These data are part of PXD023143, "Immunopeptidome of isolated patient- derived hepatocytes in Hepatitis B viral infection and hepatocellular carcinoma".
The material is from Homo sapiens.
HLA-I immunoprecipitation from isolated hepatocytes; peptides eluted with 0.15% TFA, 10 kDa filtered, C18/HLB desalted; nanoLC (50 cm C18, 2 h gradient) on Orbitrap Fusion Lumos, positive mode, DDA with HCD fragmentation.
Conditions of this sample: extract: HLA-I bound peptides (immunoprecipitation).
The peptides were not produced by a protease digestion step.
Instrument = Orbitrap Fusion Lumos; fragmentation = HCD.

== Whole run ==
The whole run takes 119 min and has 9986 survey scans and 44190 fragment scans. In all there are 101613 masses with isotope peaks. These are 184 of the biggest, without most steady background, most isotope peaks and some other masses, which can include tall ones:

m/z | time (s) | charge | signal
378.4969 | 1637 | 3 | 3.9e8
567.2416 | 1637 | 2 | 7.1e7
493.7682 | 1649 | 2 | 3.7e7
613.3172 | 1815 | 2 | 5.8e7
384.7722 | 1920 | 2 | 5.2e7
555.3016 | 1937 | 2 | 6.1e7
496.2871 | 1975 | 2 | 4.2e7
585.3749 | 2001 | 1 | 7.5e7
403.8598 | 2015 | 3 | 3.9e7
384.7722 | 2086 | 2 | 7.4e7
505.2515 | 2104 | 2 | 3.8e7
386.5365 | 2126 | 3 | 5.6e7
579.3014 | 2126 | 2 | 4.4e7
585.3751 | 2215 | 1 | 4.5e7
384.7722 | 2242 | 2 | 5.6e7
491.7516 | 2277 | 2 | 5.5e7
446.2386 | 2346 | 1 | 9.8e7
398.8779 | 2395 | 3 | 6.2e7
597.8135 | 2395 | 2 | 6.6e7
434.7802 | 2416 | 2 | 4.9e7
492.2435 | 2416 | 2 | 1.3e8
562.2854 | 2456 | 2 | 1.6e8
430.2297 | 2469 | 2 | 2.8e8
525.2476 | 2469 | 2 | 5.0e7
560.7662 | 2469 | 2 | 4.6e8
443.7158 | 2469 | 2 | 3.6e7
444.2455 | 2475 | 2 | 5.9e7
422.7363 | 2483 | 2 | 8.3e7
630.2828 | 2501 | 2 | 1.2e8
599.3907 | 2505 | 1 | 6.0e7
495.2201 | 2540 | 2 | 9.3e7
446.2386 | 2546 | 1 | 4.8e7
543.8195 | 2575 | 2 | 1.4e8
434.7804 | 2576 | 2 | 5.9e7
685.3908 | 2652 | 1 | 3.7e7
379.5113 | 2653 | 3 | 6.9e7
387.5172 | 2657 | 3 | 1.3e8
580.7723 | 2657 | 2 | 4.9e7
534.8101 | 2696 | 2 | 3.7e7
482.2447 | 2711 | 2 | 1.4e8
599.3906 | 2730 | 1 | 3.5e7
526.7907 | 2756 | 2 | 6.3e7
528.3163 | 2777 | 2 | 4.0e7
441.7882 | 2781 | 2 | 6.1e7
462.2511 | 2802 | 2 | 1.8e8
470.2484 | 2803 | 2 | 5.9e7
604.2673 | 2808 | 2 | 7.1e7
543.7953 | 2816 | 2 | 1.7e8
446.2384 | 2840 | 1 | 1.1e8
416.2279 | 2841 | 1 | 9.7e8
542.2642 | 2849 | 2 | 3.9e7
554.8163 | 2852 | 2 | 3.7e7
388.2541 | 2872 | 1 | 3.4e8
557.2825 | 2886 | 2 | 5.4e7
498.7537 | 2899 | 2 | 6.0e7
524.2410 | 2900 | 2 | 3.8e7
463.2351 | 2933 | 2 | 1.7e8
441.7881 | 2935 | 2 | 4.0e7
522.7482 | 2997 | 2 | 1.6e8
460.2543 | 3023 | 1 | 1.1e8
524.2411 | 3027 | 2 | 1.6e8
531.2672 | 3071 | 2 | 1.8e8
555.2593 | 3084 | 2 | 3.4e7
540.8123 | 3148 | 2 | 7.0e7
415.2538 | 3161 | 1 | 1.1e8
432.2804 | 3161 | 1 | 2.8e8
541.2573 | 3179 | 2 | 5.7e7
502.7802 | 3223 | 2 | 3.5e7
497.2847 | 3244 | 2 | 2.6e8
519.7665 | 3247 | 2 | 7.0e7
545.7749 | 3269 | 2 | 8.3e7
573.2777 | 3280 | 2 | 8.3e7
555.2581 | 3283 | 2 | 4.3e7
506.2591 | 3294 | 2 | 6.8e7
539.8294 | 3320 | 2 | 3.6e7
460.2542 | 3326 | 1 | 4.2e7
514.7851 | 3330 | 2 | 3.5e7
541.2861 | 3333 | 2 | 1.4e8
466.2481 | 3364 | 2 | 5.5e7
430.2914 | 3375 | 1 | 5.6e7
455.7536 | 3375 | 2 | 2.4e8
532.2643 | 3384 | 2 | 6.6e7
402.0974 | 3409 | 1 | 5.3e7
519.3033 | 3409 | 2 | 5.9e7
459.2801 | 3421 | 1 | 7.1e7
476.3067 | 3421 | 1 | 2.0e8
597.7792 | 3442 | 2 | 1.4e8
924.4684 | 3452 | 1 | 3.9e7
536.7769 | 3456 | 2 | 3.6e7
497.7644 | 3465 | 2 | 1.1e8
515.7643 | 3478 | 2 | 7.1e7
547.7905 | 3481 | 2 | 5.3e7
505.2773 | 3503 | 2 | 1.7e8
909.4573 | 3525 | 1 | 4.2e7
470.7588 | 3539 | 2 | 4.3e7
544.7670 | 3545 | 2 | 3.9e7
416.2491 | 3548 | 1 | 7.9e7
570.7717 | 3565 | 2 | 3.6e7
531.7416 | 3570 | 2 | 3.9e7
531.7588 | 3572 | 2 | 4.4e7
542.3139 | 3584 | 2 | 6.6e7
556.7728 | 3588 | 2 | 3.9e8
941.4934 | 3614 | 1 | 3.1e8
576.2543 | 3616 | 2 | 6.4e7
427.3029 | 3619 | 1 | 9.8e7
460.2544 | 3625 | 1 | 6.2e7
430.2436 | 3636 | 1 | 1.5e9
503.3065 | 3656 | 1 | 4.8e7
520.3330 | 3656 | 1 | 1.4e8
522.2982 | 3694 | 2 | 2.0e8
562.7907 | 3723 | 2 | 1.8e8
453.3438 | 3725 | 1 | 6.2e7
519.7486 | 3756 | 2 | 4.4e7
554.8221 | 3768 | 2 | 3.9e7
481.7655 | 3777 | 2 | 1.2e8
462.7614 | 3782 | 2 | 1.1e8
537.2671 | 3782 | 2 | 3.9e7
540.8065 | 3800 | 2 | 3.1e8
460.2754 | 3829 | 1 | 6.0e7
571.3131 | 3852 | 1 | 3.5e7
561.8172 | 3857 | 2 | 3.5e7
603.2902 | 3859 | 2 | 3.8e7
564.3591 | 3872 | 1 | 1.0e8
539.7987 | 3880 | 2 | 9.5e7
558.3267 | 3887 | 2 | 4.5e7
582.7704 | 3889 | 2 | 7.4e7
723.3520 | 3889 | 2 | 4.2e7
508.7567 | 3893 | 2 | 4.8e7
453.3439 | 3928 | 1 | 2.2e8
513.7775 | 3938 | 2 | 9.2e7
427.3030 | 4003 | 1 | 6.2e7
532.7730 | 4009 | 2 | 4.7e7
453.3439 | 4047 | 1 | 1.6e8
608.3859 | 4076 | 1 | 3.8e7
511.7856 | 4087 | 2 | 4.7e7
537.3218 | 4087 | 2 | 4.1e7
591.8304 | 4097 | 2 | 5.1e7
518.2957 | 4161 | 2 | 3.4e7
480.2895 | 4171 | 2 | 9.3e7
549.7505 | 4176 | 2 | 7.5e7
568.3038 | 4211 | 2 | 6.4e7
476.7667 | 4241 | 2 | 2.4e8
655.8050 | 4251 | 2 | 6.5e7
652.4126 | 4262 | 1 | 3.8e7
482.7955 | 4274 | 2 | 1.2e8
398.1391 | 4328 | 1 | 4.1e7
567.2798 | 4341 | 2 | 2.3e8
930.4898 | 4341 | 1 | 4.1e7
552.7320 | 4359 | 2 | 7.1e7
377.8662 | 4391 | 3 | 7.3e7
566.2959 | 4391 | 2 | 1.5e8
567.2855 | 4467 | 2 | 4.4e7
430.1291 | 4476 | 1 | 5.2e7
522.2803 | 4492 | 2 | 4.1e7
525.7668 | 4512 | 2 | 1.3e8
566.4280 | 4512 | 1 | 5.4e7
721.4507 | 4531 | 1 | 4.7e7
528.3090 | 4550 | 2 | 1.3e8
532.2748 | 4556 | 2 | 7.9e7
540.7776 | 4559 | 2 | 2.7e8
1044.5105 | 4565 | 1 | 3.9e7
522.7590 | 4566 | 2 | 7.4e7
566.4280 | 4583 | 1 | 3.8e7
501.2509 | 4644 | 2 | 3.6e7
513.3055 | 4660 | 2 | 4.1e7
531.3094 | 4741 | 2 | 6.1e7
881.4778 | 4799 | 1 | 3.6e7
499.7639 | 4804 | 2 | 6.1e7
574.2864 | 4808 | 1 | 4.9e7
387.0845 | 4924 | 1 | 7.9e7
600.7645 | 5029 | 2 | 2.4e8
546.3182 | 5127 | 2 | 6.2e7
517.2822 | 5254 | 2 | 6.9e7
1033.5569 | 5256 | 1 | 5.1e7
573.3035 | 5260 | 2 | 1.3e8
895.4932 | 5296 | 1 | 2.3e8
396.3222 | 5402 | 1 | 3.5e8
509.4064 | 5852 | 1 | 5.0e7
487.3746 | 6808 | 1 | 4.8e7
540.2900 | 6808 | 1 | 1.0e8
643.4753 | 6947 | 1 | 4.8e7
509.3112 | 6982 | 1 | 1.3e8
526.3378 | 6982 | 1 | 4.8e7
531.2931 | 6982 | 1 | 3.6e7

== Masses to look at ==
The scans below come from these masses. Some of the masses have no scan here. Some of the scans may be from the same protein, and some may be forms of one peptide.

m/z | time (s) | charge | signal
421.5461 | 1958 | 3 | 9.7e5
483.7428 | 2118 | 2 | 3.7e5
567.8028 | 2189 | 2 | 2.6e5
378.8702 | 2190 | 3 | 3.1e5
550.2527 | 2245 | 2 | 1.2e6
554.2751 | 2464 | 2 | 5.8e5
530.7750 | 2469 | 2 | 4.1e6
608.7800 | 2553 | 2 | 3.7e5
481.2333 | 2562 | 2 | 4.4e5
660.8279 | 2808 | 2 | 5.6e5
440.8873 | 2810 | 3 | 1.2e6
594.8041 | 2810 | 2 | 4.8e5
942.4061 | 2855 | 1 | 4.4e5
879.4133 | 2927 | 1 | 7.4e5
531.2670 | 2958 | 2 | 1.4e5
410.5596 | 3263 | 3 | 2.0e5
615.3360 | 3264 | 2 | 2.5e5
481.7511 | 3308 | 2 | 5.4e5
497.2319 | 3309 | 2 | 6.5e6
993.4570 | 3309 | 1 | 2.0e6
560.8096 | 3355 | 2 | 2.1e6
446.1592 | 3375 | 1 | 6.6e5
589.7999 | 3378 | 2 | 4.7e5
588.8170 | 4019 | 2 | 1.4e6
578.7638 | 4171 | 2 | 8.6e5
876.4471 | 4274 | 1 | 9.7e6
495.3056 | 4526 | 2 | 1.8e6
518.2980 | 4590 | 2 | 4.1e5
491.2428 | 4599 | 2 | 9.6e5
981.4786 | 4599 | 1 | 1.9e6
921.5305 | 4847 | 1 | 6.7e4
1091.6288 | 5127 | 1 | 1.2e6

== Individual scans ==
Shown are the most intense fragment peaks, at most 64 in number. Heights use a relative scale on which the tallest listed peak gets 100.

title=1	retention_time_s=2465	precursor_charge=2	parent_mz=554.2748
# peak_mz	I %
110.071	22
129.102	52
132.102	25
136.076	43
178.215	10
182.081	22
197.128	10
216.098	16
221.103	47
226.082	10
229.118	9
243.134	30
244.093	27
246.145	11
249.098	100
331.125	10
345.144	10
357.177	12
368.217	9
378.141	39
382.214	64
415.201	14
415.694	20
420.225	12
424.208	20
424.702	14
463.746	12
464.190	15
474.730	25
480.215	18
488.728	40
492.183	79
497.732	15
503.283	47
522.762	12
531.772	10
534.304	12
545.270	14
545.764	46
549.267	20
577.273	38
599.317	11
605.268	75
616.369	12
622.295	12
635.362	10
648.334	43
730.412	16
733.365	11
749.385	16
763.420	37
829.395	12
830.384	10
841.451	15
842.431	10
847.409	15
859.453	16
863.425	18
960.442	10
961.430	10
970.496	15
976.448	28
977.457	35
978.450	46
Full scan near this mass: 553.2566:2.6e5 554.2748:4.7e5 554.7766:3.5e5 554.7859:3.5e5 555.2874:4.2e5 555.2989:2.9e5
Assigned peaks: 110.071 [immonium H] | 132.102 [y1] | 216.098 [internal EN-CO] | 221.103 [a2] | 226.082 [internal EN-H2O] | 243.134 [y2-H2O] | 244.093 [internal EN] | 249.098 [b2] | 357.177 [y3-H2O] | 378.141 [b3] | 415.201 [b7-H2O²⁺] | 415.694 [b7-NH3²⁺] | 424.208 [b7²⁺] | 464.190 [a4] | 480.215 [b8-NH3²⁺] | 488.728 [b8²⁺] | 492.183 [b4] | 503.283 [y4] | 545.270 [prec-H2O²⁺] | 545.764 [prec-NH3²⁺] | 577.273 [a5] | 605.268 [b5] | 616.369 [y5] | 730.412 [y6] | 733.365 [b6] | 829.395 [b7-H2O] | 830.384 [b7-NH3] | 842.431 [y7-NH3] | 847.409 [b7] | 859.453 [y7] | 976.448 [b8]
Possible sequences:
  [Gln->pyro-Glu]-QHENIKNEI (confident, 99%)
Source protein: Spectrin beta chain, non-erythrocytic 1 (SPTBN1, Q01082)
Probably mixed in: KYQEVTNNL, 2+, precursor 554.79. Ions: 246.145 [y2] | 420.225 [b3] | 549.267 [b4] | 648.334 [b5] | 749.385 [b6] | 863.425 [b7]

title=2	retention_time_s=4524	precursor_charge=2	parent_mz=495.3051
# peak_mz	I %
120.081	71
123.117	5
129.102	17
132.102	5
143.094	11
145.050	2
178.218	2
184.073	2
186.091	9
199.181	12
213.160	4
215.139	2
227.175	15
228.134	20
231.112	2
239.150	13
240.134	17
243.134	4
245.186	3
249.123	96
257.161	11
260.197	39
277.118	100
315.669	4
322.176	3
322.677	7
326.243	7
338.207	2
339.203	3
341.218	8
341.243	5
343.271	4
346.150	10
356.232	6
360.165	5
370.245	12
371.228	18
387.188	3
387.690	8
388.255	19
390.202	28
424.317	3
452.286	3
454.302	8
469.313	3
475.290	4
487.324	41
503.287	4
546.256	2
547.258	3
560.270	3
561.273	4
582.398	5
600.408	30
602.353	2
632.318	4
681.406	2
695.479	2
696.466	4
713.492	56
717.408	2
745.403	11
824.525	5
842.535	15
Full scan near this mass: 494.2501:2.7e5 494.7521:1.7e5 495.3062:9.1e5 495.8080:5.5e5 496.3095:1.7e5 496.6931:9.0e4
Assigned peaks: 120.081 [immonium F] | 132.102 [y1] | 199.181 [internal LI-CO] | 213.160 [internal IV] | 215.139 [internal EL-CO] | 227.175 [internal LI] | 228.134 [internal VQ] | 243.134 [internal EL] | 249.123 [a2] | 257.161 [internal QK] | 260.197 [y2] | 277.118 [b2] | 326.243 [internal LIV] | 341.218 [internal IVQ] | 356.232 [internal VQK] | 370.245 [y3-H2O] | 371.228 [y3-NH3] | 388.255 [y3] | 390.202 [b3] | 454.302 [internal LIVQ] | 469.313 [y4-H2O] | 475.290 [a4] | 487.324 [y4] | 503.287 [b4] | 600.408 [y5] | 602.353 [b5] | 696.466 [y6-NH3] | 713.492 [y6] | 824.525 [y7-H2O] | 842.535 [y7]
Possible sequences:
  FELIVQKL (confident, 99%)
Source protein: Importin subunit beta-1 (KPNB1, Q14974)

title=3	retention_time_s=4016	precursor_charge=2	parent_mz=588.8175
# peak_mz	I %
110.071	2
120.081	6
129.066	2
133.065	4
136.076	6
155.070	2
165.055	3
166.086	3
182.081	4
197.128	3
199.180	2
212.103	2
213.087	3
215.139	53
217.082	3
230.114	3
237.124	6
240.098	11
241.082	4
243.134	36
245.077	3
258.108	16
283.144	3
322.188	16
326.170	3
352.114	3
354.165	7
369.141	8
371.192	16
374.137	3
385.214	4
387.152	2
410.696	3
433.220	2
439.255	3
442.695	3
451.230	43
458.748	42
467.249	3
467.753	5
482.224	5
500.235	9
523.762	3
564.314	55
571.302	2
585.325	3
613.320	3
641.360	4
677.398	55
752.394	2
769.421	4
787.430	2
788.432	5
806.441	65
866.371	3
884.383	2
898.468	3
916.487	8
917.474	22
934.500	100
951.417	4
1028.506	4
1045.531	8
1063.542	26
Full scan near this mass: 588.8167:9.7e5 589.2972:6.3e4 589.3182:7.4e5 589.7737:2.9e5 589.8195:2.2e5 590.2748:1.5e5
Assigned peaks: 120.081 [immonium F] | 166.086 [y1] | 215.139 [a2] | 230.114 [internal EQ-CO] | 240.098 [internal EQ-H2O] | 243.134 [b2] | 258.108 [internal EQ] | 322.188 [y2] | 354.165 [b3-NH3] | 369.141 [internal EQE-H2O] | 371.192 [b3] | 387.152 [internal EQE] | 433.220 [y3-H2O] | 451.230 [y3] | 458.748 [y7-H2O²⁺] | 467.753 [y7²⁺] | 482.224 [b4-H2O] | 500.235 [b4] | 523.762 [y8-NH3²⁺] | 564.314 [y4] | 585.325 [a5] | 613.320 [b5] | 677.398 [y5] | 788.432 [y6-H2O] | 806.441 [y6] | 916.487 [y7-H2O] | 917.474 [y7-NH3] | 934.500 [y7] | 1045.531 [y8-H2O] | 1063.542 [y8]
Possible sequences:
  LEQELIERF (confident, 99%)
Source protein: Serine/threonine-protein phosphatase 4 regulatory subunit 1 (PPP4R1, Q8TF05)

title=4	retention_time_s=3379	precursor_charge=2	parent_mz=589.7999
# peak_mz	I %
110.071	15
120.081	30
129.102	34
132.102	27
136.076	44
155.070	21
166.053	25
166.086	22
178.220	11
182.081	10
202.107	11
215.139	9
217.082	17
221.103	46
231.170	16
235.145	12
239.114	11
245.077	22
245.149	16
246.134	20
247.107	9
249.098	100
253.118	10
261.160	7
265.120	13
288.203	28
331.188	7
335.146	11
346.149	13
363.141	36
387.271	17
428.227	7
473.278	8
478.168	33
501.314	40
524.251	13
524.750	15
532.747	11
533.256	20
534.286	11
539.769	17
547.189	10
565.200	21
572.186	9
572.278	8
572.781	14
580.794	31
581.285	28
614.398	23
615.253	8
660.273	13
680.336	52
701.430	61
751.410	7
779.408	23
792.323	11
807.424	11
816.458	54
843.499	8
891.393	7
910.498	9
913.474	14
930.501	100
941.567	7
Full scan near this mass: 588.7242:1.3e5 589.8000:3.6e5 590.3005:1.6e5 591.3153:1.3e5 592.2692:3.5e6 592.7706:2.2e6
Assigned peaks: 110.071 [immonium H] | 132.102 [y1] | 221.103 [a2] | 249.098 [b2] | 288.203 [y2] | 335.146 [a3] | 363.141 [b3] | 387.271 [y3] | 478.168 [b4] | 501.314 [y4] | 524.251 [b9²⁺] | 524.750 [b9²⁺ 13C] | 534.286 [y9²⁺] | 547.189 [b5-H2O] | 565.200 [b5] | 580.794 [prec-H2O²⁺] | 581.285 [prec-NH3²⁺] | 614.398 [y5] | 660.273 [b6-H2O] | 701.430 [y6] | 792.323 [b7] | 816.458 [y7] | 891.393 [b8] | 913.474 [y8-NH3] | 930.501 [y8]
Possible sequences:
  [Gln->pyro-Glu]-QHNDSLNVRL (confident, 99%)
Source protein: Phosphatidylinositol 3-kinase regulatory subunit gamma (PIK3R3, Q92569)

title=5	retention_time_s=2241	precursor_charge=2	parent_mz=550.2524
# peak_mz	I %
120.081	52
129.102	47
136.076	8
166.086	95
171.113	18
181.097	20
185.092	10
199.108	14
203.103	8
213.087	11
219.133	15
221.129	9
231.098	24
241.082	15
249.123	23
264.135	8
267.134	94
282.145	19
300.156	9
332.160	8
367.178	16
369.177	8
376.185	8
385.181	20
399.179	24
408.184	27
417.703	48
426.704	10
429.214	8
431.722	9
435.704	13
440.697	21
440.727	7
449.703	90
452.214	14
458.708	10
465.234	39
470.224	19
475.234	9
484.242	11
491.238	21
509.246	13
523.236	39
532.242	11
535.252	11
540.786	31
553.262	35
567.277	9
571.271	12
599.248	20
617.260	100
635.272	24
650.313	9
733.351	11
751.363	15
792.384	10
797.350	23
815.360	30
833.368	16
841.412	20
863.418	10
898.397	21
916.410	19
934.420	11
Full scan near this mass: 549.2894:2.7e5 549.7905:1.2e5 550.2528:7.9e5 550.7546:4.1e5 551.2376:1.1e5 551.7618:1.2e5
Assigned peaks: 120.081 [immonium F] | 166.086 [y1] | 171.113 [internal PT-CO] | 181.097 [internal PT-H2O] | 185.092 [internal TT-H2O] | 199.108 [internal PT] | 203.103 [internal TT] | 231.098 [a2] | 241.082 [b2-H2O] | 249.123 [y2-H2O] | 267.134 [y2] | 282.145 [internal PTT-H2O] | 300.156 [internal PTT] | 369.177 [b3-H2O] | 408.184 [b7-H2O²⁺] | 458.708 [b8-H2O²⁺] | 465.234 [y4] | 470.224 [b4-H2O] | 571.271 [b5-CH4SO] | 617.260 [b5-H2O] | 635.272 [b5] | 815.360 [b7-H2O] | 833.368 [b7] | 841.412 [y7] | 916.410 [b8-H2O] | 934.420 [b8]
Possible sequences:
  EEKTM[Oxidation]PTTF (confident, 99%)
Source protein: Asparagine synthetase domain-containing protein 1 (ASNSD1, Q9NWL6)

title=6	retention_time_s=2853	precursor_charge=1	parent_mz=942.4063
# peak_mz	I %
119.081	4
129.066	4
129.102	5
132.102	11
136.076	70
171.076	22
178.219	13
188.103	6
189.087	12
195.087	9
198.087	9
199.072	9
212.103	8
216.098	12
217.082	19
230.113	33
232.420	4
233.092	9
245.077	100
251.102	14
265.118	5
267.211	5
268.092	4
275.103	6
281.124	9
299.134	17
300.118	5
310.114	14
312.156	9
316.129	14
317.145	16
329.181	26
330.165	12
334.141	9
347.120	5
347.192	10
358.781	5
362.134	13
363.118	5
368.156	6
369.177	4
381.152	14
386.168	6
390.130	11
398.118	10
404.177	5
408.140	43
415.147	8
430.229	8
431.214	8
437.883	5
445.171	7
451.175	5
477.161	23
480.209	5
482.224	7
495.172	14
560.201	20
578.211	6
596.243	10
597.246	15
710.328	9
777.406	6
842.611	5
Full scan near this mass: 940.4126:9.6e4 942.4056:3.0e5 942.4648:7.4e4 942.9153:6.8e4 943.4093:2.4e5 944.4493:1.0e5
Assigned peaks: 132.102 [y1] | 136.076 [immonium Y] | 217.082 [a2] | 245.077 [b2] | 299.134 [internal STQ-H2O] | 317.145 [internal STQ] | 329.181 [y3-H2O] | 347.192 [y3] | 404.177 [internal STQS] | 408.140 [b3] | 430.229 [y4-H2O] | 431.214 [y4-NH3] | 477.161 [b4-H2O] | 480.209 [internal YSTQ] | 495.172 [b4] | 578.211 [b5-H2O]
Possible sequences:
  DEYSTQSL (confident, 99%)
Source protein: Spectrin beta chain, non-erythrocytic 1 (SPTBN1, Q01082)

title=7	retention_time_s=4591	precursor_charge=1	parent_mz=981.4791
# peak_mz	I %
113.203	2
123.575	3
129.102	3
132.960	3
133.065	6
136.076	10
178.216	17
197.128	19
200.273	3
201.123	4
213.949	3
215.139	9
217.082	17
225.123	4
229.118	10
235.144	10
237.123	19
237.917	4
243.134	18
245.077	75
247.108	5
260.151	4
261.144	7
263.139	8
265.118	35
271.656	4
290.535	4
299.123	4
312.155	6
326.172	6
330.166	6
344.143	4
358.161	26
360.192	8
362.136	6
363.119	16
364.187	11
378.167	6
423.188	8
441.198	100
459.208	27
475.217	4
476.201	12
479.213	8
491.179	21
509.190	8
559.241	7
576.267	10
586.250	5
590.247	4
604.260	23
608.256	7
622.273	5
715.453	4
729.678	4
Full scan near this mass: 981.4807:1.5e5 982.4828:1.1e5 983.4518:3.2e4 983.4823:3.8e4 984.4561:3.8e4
Assigned peaks: 136.076 [immonium Y] | 197.128 [internal IT-H2O] | 201.123 [internal VE-CO] | 215.139 [internal IT] | 217.082 [a2] | 229.118 [internal VE] | 235.144 [internal YV-CO] | 237.123 [internal TY-CO] | 243.134 [y2-H2O] | 245.077 [b2] | 247.108 [internal TY-H2O] | 261.144 [y2] | 263.139 [internal YV] | 265.118 [internal TY] | 330.166 [a3] | 358.161 [b3] | 364.187 [internal TYV] | 441.198 [b4-H2O] | 459.208 [b4] | 604.260 [b5-H2O] | 622.273 [b5]
Possible sequences:
  DEITYVEL (confident, 99%)
Source protein: Heterogeneous nuclear ribonucleoprotein U (HNRNPU, Q00839)

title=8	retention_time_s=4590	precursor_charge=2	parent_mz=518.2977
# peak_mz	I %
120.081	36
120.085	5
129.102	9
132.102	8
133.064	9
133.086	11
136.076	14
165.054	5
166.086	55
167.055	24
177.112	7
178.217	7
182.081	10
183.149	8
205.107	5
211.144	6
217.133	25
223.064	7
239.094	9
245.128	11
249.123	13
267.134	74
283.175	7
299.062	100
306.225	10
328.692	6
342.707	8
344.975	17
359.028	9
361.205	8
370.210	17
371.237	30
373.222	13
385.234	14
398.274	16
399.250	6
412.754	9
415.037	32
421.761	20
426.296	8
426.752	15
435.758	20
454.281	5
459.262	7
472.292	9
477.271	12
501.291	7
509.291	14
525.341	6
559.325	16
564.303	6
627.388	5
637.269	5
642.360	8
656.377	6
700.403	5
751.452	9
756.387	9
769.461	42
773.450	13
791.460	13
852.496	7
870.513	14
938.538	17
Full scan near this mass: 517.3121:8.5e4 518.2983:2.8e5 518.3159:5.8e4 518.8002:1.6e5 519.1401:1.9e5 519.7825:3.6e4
Assigned peaks: 120.081 [immonium F] | 166.086 [y1] | 183.149 [internal PL-CO] | 211.144 [internal PL] | 217.133 [a2] | 245.128 [b2] | 249.123 [y2-H2O] | 267.134 [y2] | 328.692 [b6²⁺] | 373.222 [b3] | 385.234 [b7²⁺] | 426.752 [b8-H2O²⁺] | 435.758 [b8²⁺] | 454.281 [b4-H2O] | 459.262 [y4-H2O] | 472.292 [b4] | 477.271 [y4] | 509.291 [prec-H2O²⁺] | 559.325 [b5] | 564.303 [y5] | 656.377 [b6] | 751.452 [b7-H2O] | 769.461 [b7] | 773.450 [y7-H2O] | 791.460 [y7] | 852.496 [b8-H2O] | 870.513 [b8] | 938.538 [y8]
Possible sequences:
  PFKVSPLTF (confident, 99%)
Source protein: Caveolae-associated protein 2 (CAVIN2, O95810)

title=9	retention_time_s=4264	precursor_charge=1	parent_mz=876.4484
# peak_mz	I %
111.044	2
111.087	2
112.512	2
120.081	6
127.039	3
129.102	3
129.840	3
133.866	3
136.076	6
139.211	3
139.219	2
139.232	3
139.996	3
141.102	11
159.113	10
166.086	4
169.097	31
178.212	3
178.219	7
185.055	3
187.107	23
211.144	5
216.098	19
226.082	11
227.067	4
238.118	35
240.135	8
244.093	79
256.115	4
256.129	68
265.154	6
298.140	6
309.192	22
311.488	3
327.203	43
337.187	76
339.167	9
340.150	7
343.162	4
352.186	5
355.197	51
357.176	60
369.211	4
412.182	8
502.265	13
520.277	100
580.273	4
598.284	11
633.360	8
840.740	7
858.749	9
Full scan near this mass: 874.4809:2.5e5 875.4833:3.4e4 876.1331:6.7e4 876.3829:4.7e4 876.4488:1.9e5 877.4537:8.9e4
Assigned peaks: 120.081 [immonium F] | 166.086 [y1] | 216.098 [a2] | 244.093 [b2] | 355.197 [internal IPSG] | 357.176 [b3] | 502.265 [y5-H2O] | 520.277 [y5] | 580.273 [b6-H2O] | 598.284 [b6] | 633.360 [y6]
Possible sequences:
  ENIPSGIF (leaning, 70%)
  NEIPASVF (doubtful, 15%)
Another sequence also explains some of the peaks.

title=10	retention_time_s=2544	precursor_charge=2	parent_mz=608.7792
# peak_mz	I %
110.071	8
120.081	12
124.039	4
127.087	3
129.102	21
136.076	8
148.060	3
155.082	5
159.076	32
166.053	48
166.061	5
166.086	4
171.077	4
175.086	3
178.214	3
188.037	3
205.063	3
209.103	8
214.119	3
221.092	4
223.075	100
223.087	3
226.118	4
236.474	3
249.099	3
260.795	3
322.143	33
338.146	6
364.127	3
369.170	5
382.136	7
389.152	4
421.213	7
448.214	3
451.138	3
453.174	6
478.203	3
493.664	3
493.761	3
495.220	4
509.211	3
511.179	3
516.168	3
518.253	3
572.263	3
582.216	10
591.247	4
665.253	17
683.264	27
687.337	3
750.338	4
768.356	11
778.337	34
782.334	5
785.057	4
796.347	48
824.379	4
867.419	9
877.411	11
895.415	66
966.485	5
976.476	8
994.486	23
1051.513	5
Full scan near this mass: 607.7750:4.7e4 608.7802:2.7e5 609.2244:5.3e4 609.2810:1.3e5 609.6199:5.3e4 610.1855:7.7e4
Assigned peaks: 110.071 [immonium H] | 159.076 [y2-CH4SO] | 166.053 [y1] | 205.063 [y2-H2O] | 209.103 [b2] | 223.075 [y2] | 322.143 [y3] | 338.146 [b3] | 364.127 [internal HED-H2O] | 382.136 [internal HED] | 421.213 [y4] | 448.214 [b8²⁺] | 453.174 [b4] | 511.179 [internal HEDE] | 582.216 [b5] | 665.253 [b6-H2O] | 683.264 [b6] | 768.356 [a7] | 778.337 [b7-H2O] | 796.347 [b7] | 867.419 [a8] | 877.411 [b8-H2O] | 895.415 [b8] | 966.485 [a9] | 976.476 [b9-H2O] | 994.486 [b9] | 1051.513 [b10]
Possible sequences:
  AHEDETIVVGM[Oxidation] (confident, 99%)
Source protein: U3 small nucleolar RNA-associated protein 15 homolog (UTP15, Q8TED0)

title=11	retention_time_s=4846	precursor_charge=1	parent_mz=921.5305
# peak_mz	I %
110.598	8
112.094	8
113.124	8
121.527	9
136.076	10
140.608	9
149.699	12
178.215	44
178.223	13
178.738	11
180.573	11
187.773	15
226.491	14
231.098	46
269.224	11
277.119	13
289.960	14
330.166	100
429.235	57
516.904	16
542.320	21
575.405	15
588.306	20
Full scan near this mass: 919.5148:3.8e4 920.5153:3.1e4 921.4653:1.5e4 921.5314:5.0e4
Assigned peaks: 136.076 [immonium Y] | 231.098 [b2] | 330.166 [b3] | 429.235 [b4] | 542.320 [b5]
Possible sequences:
  TEVVIYVV (confident, 98%)
Source protein: Nucleoporin p54 (NUP54, Q7Z3B4)

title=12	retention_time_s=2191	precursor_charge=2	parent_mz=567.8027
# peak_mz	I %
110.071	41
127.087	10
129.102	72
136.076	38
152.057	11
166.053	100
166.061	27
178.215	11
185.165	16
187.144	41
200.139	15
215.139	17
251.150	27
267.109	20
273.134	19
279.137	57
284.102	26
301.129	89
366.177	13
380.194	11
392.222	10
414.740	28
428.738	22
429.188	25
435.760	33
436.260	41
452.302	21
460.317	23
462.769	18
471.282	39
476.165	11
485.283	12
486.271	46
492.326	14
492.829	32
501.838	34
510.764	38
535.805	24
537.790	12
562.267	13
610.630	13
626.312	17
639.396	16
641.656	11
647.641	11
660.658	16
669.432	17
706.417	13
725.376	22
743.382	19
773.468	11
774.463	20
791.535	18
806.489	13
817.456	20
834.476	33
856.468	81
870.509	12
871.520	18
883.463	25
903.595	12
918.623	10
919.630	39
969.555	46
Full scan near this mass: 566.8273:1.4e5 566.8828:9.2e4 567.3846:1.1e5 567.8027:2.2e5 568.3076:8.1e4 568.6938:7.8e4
Assigned peaks: 110.071 [immonium H] | 136.076 [immonium Y] | 166.053 [y1] | 215.139 [y2-CH4SO] | 273.134 [a2] | 279.137 [y2] | 301.129 [b2] | 392.222 [y3] | 428.738 [b7²⁺] | 429.188 [b3] | 485.283 [b8²⁺] | 486.271 [y8²⁺] | 535.805 [prec-CH4SO²⁺] | 706.417 [y6] | 725.376 [b6-H2O] | 743.382 [b6] | 817.456 [y7-NH3] | 834.476 [y7] | 856.468 [b7] | 969.555 [b8]
Possible sequences:
  YHQKSVLIM[Oxidation] (confident, 99%)
Source protein: Glutamine--fructose-6-phosphate aminotransferase [isomerizing] 1 (GFPT1, Q06210)

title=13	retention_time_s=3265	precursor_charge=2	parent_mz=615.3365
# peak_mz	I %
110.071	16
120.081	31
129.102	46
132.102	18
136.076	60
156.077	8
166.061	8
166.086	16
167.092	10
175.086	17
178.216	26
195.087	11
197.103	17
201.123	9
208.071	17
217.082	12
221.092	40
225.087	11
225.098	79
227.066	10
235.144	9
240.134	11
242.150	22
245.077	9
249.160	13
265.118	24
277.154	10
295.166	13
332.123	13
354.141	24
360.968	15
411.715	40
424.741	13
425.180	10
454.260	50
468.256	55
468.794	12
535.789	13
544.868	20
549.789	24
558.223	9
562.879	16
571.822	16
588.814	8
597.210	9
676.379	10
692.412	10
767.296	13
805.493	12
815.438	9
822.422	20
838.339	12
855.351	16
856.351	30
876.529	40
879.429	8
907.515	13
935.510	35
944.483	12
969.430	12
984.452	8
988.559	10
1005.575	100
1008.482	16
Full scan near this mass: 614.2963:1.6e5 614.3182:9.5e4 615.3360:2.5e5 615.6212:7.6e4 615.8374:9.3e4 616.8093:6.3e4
Assigned peaks: 110.071 [immonium H] | 132.102 [y1] | 136.076 [immonium Y] | 197.103 [a2] | 225.098 [b2] | 242.150 [internal QI] | 277.154 [y2-H2O] | 295.166 [y2] | 354.141 [b3] | 411.715 [b7²⁺] | 425.180 [b4] | 468.256 [b8²⁺] | 549.789 [b9²⁺] | 571.822 [y9²⁺] | 692.412 [y5] | 805.493 [y6] | 822.422 [b7] | 876.529 [y7] | 907.515 [a8] | 935.510 [b8] | 1005.575 [y8]
Possible sequences:
  SHEALRQIYL (confident, 99%)
Source protein: Carnitine O-palmitoyltransferase 1, liver isoform (CPT1A, P50416)

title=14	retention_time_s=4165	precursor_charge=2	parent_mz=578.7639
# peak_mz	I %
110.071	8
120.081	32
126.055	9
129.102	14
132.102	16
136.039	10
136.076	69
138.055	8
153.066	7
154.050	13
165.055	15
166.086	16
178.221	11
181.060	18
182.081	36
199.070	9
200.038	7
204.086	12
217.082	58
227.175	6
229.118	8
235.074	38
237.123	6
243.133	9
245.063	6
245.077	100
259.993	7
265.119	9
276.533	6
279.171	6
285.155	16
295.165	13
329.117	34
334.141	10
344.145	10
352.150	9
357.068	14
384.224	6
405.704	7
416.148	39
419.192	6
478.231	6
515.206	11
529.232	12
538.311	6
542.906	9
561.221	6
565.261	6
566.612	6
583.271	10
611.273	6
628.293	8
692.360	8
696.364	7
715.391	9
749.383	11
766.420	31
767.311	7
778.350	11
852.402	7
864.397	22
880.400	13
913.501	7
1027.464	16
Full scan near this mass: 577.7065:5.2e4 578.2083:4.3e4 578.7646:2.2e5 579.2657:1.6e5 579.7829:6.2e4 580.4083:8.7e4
Assigned peaks: 136.076 [immonium Y] | 182.081 [y1] | 217.082 [a2] | 245.077 [b2] | 265.119 [y2-CH4SO] | 285.155 [internal NGL] | 329.117 [y2] | 344.145 [b3] | 352.150 [y3-CH4SO] | 384.224 [internal VNGL] | 416.148 [y3] | 515.206 [b5] | 529.232 [y4] | 611.273 [b6-NH3] | 628.293 [b6] | 749.383 [y7-CH4SO]
Possible sequences:
  DEVNGLISM[Oxidation]Y (confident, 99%)
Source protein: 116 kDa U5 small nuclear ribonucleoprotein component (EFTUD2, Q15029)

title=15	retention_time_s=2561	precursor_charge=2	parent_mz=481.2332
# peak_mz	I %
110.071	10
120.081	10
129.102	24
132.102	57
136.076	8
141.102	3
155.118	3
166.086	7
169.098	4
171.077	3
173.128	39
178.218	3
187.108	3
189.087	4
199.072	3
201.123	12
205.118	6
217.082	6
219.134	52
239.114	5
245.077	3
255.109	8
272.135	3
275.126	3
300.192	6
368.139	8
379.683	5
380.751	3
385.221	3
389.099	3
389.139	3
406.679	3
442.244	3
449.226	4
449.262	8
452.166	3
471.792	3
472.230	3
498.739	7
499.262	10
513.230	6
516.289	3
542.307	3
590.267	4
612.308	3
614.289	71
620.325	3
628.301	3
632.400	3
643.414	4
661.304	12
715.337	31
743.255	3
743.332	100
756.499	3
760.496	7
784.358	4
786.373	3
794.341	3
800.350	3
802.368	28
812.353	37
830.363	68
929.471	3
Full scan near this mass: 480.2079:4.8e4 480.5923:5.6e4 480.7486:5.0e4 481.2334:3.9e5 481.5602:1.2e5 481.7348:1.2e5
Assigned peaks: 132.102 [y1] | 189.087 [internal ES-CO] | 199.072 [internal ES-H2O] | 201.123 [y2-H2O] | 217.082 [internal ES] | 219.134 [y2] | 245.077 [internal DE] | 255.109 [b2-NH3] | 272.135 [b2] | 385.221 [b3] | 406.679 [b8-H2O²⁺] | 442.244 [b4] | 472.230 [prec-H2O²⁺] | 499.262 [b5] | 614.289 [b6] | 715.337 [a7] | 743.332 [b7] | 802.368 [a8] | 812.353 [b8-H2O] | 830.363 [b8]
Possible sequences:
  DRLGGDESL (confident, 99%)
Source protein: Serine/threonine-protein phosphatase 6 regulatory subunit 2 (PPP6R2, O75170)

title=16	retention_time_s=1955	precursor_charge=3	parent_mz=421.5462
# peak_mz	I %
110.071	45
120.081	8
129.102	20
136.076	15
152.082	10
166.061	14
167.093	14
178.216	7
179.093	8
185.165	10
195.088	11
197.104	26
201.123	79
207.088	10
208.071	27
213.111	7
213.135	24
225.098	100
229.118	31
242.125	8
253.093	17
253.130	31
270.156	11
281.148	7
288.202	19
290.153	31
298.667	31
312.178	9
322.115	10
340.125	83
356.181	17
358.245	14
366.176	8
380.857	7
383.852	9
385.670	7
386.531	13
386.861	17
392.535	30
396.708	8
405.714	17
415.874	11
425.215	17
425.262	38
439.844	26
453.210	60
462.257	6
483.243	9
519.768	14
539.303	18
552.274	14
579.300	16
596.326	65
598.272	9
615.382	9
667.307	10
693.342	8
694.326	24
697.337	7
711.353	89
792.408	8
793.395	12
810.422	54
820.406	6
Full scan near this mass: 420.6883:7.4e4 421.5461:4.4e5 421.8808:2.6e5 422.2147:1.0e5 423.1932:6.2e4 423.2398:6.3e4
Assigned peaks: 110.071 [immonium H] | 197.104 [a2] | 201.123 [internal DI-CO] | 207.088 [b2-H2O] | 213.135 [y3²⁺] | 225.098 [b2] | 229.118 [internal DI] | 253.093 [internal HD] | 270.156 [y4²⁺] | 288.202 [y2] | 290.153 [y5-NH3²⁺] | 298.667 [y5²⁺] | 322.115 [b3-H2O] | 340.125 [b3] | 356.181 [y6²⁺] | 366.176 [internal HDI] | 392.535 [y10³⁺] | 396.708 [y7-H2O²⁺] | 405.714 [y7²⁺] | 415.874 [prec-NH3³⁺] | 425.215 [a4] | 425.262 [y3] | 453.210 [b4] | 462.257 [y8²⁺] | 519.768 [y9²⁺] | 539.303 [y4] | 552.274 [b5] | 579.300 [y5-NH3] | 596.326 [y5] | 667.307 [b6] | 693.342 [y6-H2O] | 694.326 [y6-NH3] | 711.353 [y6] | 792.408 [y7-H2O] | 793.395 [y7-NH3] | 810.422 [y7]
Possible sequences:
  SHDIVDGNHRL (confident, 99%)
Source protein: Spectrin beta chain, non-erythrocytic 1 (SPTBN1, Q01082) (or a close relative)

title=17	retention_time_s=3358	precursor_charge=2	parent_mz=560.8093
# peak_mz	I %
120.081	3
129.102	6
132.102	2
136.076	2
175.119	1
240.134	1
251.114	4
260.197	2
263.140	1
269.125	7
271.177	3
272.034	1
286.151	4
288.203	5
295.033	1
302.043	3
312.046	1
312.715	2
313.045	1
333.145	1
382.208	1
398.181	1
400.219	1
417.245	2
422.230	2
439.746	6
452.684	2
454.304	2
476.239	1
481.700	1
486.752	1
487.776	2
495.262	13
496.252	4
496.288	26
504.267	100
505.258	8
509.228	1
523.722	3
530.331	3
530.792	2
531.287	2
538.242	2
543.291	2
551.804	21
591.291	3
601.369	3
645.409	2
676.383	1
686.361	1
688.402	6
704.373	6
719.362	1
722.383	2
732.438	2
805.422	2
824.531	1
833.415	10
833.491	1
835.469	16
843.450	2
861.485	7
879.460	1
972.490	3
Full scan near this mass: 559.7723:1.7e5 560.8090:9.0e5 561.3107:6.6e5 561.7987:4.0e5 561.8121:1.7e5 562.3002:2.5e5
Assigned peaks: 120.081 [immonium F] | 132.102 [y1] | 269.125 [b2-NH3] | 271.177 [y2-NH3] | 286.151 [b2] | 288.203 [y2] | 400.219 [y3-NH3] | 417.245 [y3] | 486.752 [b8-NH3²⁺] | 487.776 [y8-NH3²⁺] | 495.262 [b8²⁺] | 496.288 [y8²⁺] | 530.331 [y4] | 551.804 [prec-H2O²⁺] | 591.291 [b5] | 601.369 [y5] | 676.383 [a6] | 686.361 [b6-H2O] | 688.402 [y6] | 704.373 [b6] | 805.422 [a7] | 833.415 [b7] | 835.469 [y7] | 972.490 [b8-NH3]
Possible sequences:
  ERFSALERL (confident, 99%)
Source protein: Spectrin beta chain, non-erythrocytic 1 (SPTBN1, Q01082)

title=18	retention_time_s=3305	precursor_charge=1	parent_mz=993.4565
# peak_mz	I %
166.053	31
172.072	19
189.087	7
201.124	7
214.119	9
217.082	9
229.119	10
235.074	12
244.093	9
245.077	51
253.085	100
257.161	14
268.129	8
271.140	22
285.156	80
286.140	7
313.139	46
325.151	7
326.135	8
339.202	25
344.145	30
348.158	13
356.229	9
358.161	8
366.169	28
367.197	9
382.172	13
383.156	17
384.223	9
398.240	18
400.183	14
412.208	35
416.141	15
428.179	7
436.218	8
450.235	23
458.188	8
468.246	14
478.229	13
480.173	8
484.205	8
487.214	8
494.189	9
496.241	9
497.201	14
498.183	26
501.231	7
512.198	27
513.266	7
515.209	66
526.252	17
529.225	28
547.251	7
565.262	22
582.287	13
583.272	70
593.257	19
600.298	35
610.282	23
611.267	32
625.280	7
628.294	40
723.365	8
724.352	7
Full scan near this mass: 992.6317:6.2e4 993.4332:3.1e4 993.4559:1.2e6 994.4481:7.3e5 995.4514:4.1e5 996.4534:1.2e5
Relative to scan 14, the neutral mass is about 163.06 Da lighter. Shared peaks include scan 14's b2, b3, b5 and b6. Moved by the same mass: that scan's y2 to 166.053 (y1 here), y3 to 253.085 (y2 here), y4 to 366.169 (y3 here).
Assigned peaks: 166.053 [y1] | 189.087 [y2-CH4SO] | 217.082 [a2] | 235.074 [y2-H2O] | 245.077 [b2] | 253.085 [y2] | 271.140 [internal VNG] | 285.156 [internal NGL] | 344.145 [b3] | 348.158 [y3-H2O] | 366.169 [y3] | 384.223 [internal VNGL] | 398.240 [internal NGLI] | 400.183 [internal EVNG] | 458.188 [b4] | 487.214 [a5] | 497.201 [b5-H2O] | 498.183 [b5-NH3] | 515.209 [b5] | 600.298 [a6] | 610.282 [b6-H2O] | 611.267 [b6-NH3] | 628.294 [b6] | 723.365 [b7-H2O] | 724.352 [b7-NH3]
Possible sequences:
  DEVNGLISM[Oxidation] (confident, 99%)
Source protein: 116 kDa U5 small nuclear ribonucleoprotein component (EFTUD2, Q15029)

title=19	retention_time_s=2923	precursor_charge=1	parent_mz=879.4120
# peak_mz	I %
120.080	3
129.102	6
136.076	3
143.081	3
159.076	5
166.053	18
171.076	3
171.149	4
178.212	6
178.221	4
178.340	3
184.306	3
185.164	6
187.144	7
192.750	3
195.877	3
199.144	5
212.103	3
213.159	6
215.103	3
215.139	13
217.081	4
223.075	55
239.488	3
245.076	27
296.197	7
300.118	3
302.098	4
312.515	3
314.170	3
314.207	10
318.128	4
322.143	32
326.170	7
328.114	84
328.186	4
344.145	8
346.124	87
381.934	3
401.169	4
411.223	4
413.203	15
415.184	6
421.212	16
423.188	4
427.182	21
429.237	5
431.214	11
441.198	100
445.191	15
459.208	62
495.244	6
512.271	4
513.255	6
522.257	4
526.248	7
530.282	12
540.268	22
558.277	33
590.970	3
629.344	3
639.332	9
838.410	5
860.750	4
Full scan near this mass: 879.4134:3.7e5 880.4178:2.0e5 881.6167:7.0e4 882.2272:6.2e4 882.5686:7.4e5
Against scan 10, the neutral mass is about 337.14 Da lighter. Shared peaks include scan 10's y1, y2, y3 and y4. Moved by the same mass: scan 10's b5 to 245.076 (b2 here), b6 to 346.124 (b3 here), b7 to 459.208 (b4 here), b8 to 558.277 (b5 here).
Assigned peaks: 159.076 [y2-CH4SO] | 166.053 [y1] | 171.149 [internal VV-CO] | 185.164 [internal IV-CO] | 187.144 [internal TI-CO] | 199.144 [internal VV] | 213.159 [internal IV] | 215.139 [internal TI] | 217.081 [a2] | 223.075 [y2] | 245.076 [b2] | 296.197 [internal TIV-H2O] | 314.207 [internal TIV] | 318.128 [a3] | 322.143 [y3] | 346.124 [b3] | 421.212 [y4] | 431.214 [a4] | 441.198 [b4-H2O] | 459.208 [b4] | 530.282 [a5] | 540.268 [b5-H2O] | 558.277 [b5] | 639.332 [b6-H2O]
Possible sequences:
  DETIVVGM[Oxidation] (confident, 99%)
Source protein: U3 small nucleolar RNA-associated protein 15 homolog (UTP15, Q8TED0)

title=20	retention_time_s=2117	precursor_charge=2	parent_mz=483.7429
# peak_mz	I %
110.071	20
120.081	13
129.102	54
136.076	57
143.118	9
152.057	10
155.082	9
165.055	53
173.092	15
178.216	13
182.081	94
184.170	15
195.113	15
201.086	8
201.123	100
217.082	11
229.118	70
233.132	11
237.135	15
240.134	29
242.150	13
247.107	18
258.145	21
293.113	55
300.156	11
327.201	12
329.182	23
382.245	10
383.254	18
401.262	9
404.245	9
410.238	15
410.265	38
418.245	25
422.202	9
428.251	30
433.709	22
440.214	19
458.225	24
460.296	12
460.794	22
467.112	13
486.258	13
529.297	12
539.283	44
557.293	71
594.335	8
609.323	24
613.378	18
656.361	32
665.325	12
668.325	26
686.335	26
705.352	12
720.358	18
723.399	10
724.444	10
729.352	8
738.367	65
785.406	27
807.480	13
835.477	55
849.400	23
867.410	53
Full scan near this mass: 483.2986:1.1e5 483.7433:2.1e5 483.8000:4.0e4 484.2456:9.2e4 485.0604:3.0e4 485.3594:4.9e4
Assigned peaks: 136.076 [immonium Y] | 182.081 [y1] | 201.123 [a2] | 229.118 [b2] | 240.134 [internal EK-H2O] | 258.145 [internal EK] | 293.113 [y2-H2O] | 300.156 [internal AVE] | 329.182 [internal EKA] | 428.251 [internal EKAV] | 458.225 [internal EEKA] | 486.258 [b4] | 529.297 [a5] | 539.283 [b5-H2O] | 557.293 [b5] | 609.323 [y5] | 656.361 [b6] | 720.358 [y6-H2O] | 738.367 [y6] | 785.406 [b7] | 849.400 [y7-H2O] | 867.410 [y7]
Possible sequences:
  VEEKAVEY (confident, 99%)
Source protein: Glutamine--fructose-6-phosphate aminotransferase [isomerizing] 1 (GFPT1, Q06210)

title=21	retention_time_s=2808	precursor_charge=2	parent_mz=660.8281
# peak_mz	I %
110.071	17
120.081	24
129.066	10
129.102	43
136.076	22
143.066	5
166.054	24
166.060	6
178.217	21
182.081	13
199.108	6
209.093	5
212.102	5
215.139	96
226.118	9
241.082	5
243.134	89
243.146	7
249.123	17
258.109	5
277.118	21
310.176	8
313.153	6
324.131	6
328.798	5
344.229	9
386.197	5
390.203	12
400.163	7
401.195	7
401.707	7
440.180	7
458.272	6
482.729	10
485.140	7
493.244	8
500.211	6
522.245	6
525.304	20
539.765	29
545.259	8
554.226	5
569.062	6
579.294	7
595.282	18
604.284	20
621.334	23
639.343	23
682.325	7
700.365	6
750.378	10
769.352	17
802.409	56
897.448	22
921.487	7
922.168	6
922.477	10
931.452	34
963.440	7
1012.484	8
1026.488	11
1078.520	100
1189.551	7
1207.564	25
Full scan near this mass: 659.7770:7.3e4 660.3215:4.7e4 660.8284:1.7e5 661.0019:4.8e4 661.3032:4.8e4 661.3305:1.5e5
Assigned peaks: 120.081 [immonium F] | 136.076 [immonium Y] | 182.081 [y1] | 215.139 [a2] | 243.134 [b2] | 243.146 [internal NK] | 249.123 [internal EF-CO] | 277.118 [internal EF] | 310.176 [y2] | 344.229 [internal KSK] | 390.203 [b3] | 401.707 [y6²⁺] | 440.180 [internal FEY] | 458.272 [internal NKSK] | 493.244 [internal YNKS] | 525.304 [y4] | 539.765 [y8²⁺] | 554.226 [internal FEYN] | 595.282 [y9-H2O²⁺] | 604.284 [y9²⁺] | 621.334 [y5-H2O] | 639.343 [y5] | 802.409 [y6] | 931.452 [y7] | 1078.520 [y8] | 1189.551 [y9-H2O] | 1207.564 [y9]
Possible sequences:
  IEFEYNKSKY (confident, 99%)
Source protein: Vacuolar protein sorting-associated protein 26A (VPS26A, O75436) (or a close relative)

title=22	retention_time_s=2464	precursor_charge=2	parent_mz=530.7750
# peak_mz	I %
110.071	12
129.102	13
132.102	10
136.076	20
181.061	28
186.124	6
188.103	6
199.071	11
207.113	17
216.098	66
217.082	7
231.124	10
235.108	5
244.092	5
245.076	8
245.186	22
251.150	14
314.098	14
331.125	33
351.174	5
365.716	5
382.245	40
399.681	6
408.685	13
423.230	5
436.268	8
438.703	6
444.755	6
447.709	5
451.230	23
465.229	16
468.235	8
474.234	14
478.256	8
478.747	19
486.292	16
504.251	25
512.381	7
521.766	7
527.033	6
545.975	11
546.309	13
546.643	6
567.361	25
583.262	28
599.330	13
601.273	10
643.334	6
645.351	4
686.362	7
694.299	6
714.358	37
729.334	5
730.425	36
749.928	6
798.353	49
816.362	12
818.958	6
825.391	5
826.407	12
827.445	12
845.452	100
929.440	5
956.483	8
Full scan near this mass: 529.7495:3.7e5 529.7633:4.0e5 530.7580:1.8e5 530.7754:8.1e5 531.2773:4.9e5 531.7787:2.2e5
Assigned peaks: 110.071 [immonium H] | 132.102 [y1] | 136.076 [immonium Y] | 186.124 [internal GK] | 188.103 [a2] | 199.071 [b2-NH3] | 216.098 [b2] | 244.092 [internal QD] | 245.186 [y2] | 251.150 [internal HL] | 314.098 [b3-NH3] | 331.125 [b3] | 365.716 [y6²⁺] | 382.245 [y3] | 399.681 [b7-H2O²⁺] | 408.685 [b7²⁺] | 423.230 [y7²⁺] | 436.268 [internal GKHL] | 465.229 [b8²⁺] | 478.256 [y8-H2O²⁺] | 478.747 [y8-NH3²⁺] | 521.766 [prec-H2O²⁺] | 567.361 [y5] | 730.425 [y6] | 798.353 [b7-H2O] | 816.362 [b7] | 827.445 [y7-H2O] | 845.452 [y7] | 929.440 [b8] | 956.483 [y8-NH3]
Possible sequences:
  SQDYGKHLL (confident, 99%)
Source protein: Spectrin beta chain, non-erythrocytic 1 (SPTBN1, Q01082)

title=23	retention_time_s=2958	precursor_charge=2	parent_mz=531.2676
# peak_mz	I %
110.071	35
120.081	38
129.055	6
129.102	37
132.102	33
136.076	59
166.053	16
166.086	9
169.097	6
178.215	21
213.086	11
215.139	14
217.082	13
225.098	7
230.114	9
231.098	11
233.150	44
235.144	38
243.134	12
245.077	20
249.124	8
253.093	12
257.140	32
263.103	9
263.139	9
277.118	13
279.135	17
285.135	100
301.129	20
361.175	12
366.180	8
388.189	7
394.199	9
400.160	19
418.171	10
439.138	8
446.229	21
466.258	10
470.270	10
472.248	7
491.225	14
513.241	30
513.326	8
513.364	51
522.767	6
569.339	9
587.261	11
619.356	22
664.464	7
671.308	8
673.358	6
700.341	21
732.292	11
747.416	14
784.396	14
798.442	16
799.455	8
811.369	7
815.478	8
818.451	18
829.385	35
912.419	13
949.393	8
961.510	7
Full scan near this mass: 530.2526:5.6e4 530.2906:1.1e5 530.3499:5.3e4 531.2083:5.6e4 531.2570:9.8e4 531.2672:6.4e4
Assigned peaks: 110.071 [immonium H] | 132.102 [y1] | 136.076 [immonium Y] | 215.139 [y2-H2O] | 233.150 [y2] | 301.129 [b2] | 587.261 [b5] | 700.341 [b6] | 811.369 [b7-H2O] | 829.385 [b7] | 912.419 [b8-H2O]
Possible sequences:
  YHGQTLETL (fairly confident, 90%)
Source protein: Transforming growth factor-beta-induced protein ig-h3 (TGFBI, Q15582)
Probably mixed in: DEAQARIPY, 2+, precursor 531.77. Ions: 245.077 [b2] | 279.135 [y2] | 619.356 [y5] | 671.308 [b6] | 747.416 [y6] | 784.396 [b7] | 818.451 [y7]

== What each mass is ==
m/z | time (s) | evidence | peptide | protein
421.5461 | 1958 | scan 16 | SHDIVDGNHRL | SPTBN1 (or a close relative)
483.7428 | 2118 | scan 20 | VEEKAVEY | GFPT1
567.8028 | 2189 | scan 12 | YHQKSVLIM[Oxidation] | GFPT1
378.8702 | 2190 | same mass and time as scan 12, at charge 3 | YHQKSVLIM[Oxidation] | GFPT1
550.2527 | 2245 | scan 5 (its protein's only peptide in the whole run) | EEKTM[Oxidation]PTTF | ASNSD1 (rests on one peptide)
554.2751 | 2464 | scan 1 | [Gln->pyro-Glu]-QHENIKNEI | SPTBN1
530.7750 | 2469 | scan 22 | SQDYGKHLL | SPTBN1
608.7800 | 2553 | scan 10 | AHEDETIVVGM[Oxidation] | UTP15
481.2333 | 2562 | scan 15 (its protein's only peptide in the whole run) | DRLGGDESL | PPP6R2 (rests on one peptide)
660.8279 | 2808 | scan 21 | IEFEYNKSKY | VPS26A (or a close relative)
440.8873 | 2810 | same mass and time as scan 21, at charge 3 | IEFEYNKSKY | VPS26A (or a close relative)
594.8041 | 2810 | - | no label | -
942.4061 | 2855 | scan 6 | DEYSTQSL | SPTBN1
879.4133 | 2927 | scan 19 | DETIVVGM[Oxidation] | UTP15
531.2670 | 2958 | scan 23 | YHGQTLETL | TGFBI
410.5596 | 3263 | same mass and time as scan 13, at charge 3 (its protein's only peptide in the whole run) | SHEALRQIYL | CPT1A (rests on one peptide)
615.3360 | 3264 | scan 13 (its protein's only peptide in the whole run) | SHEALRQIYL | CPT1A (rests on one peptide)
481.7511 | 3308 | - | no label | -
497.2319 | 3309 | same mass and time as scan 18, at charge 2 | DEVNGLISM[Oxidation] | EFTUD2
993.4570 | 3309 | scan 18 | DEVNGLISM[Oxidation] | EFTUD2
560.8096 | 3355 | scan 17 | ERFSALERL | SPTBN1
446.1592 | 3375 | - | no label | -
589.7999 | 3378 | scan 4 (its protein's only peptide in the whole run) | [Gln->pyro-Glu]-QHNDSLNVRL | PIK3R3 (rests on one peptide)
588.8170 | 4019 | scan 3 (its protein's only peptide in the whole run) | LEQELIERF | PPP4R1 (rests on one peptide)
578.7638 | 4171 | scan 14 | DEVNGLISM[Oxidation]Y | EFTUD2
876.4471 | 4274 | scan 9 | ENIPSGIF (uncertain) | -
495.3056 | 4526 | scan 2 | FELIVQKL | KPNB1
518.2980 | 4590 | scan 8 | PFKVSPLTF | CAVIN2
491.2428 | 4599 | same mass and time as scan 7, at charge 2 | DEITYVEL | HNRNPU
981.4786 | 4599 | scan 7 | DEITYVEL | HNRNPU
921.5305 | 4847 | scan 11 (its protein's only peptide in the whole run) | TEVVIYVV | NUP54 (rests on one peptide)
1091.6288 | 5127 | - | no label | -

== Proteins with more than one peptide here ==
- Scans 1, 6, 16, 17 and 22: 5 peptides of Spectrin beta chain, non-erythrocytic 1 (SPTBN1, Q01082). These scans cover residues 135-145, 553-561, 775-782, 1103-1111 and 2071-2079 of its 2364 residues. 1 of the peptides could also come from a close relative.
- Scans 10 and 19: 2 peptides of U3 small nucleolar RNA-associated protein 15 homolog (UTP15, Q8TED0). These scans cover residues 298-308 of its 518 residues.
- Scans 12 and 20: 2 peptides of Glutamine--fructose-6-phosphate aminotransferase [isomerizing] 1 (GFPT1, Q06210). These scans cover residues 268-275 and 553-561 of its 699 residues.
- Scans 14 and 18: 2 peptides of 116 kDa U5 small nuclear ribonucleoprotein component (EFTUD2, Q15029). These scans cover residues 283-292 of its 972 residues.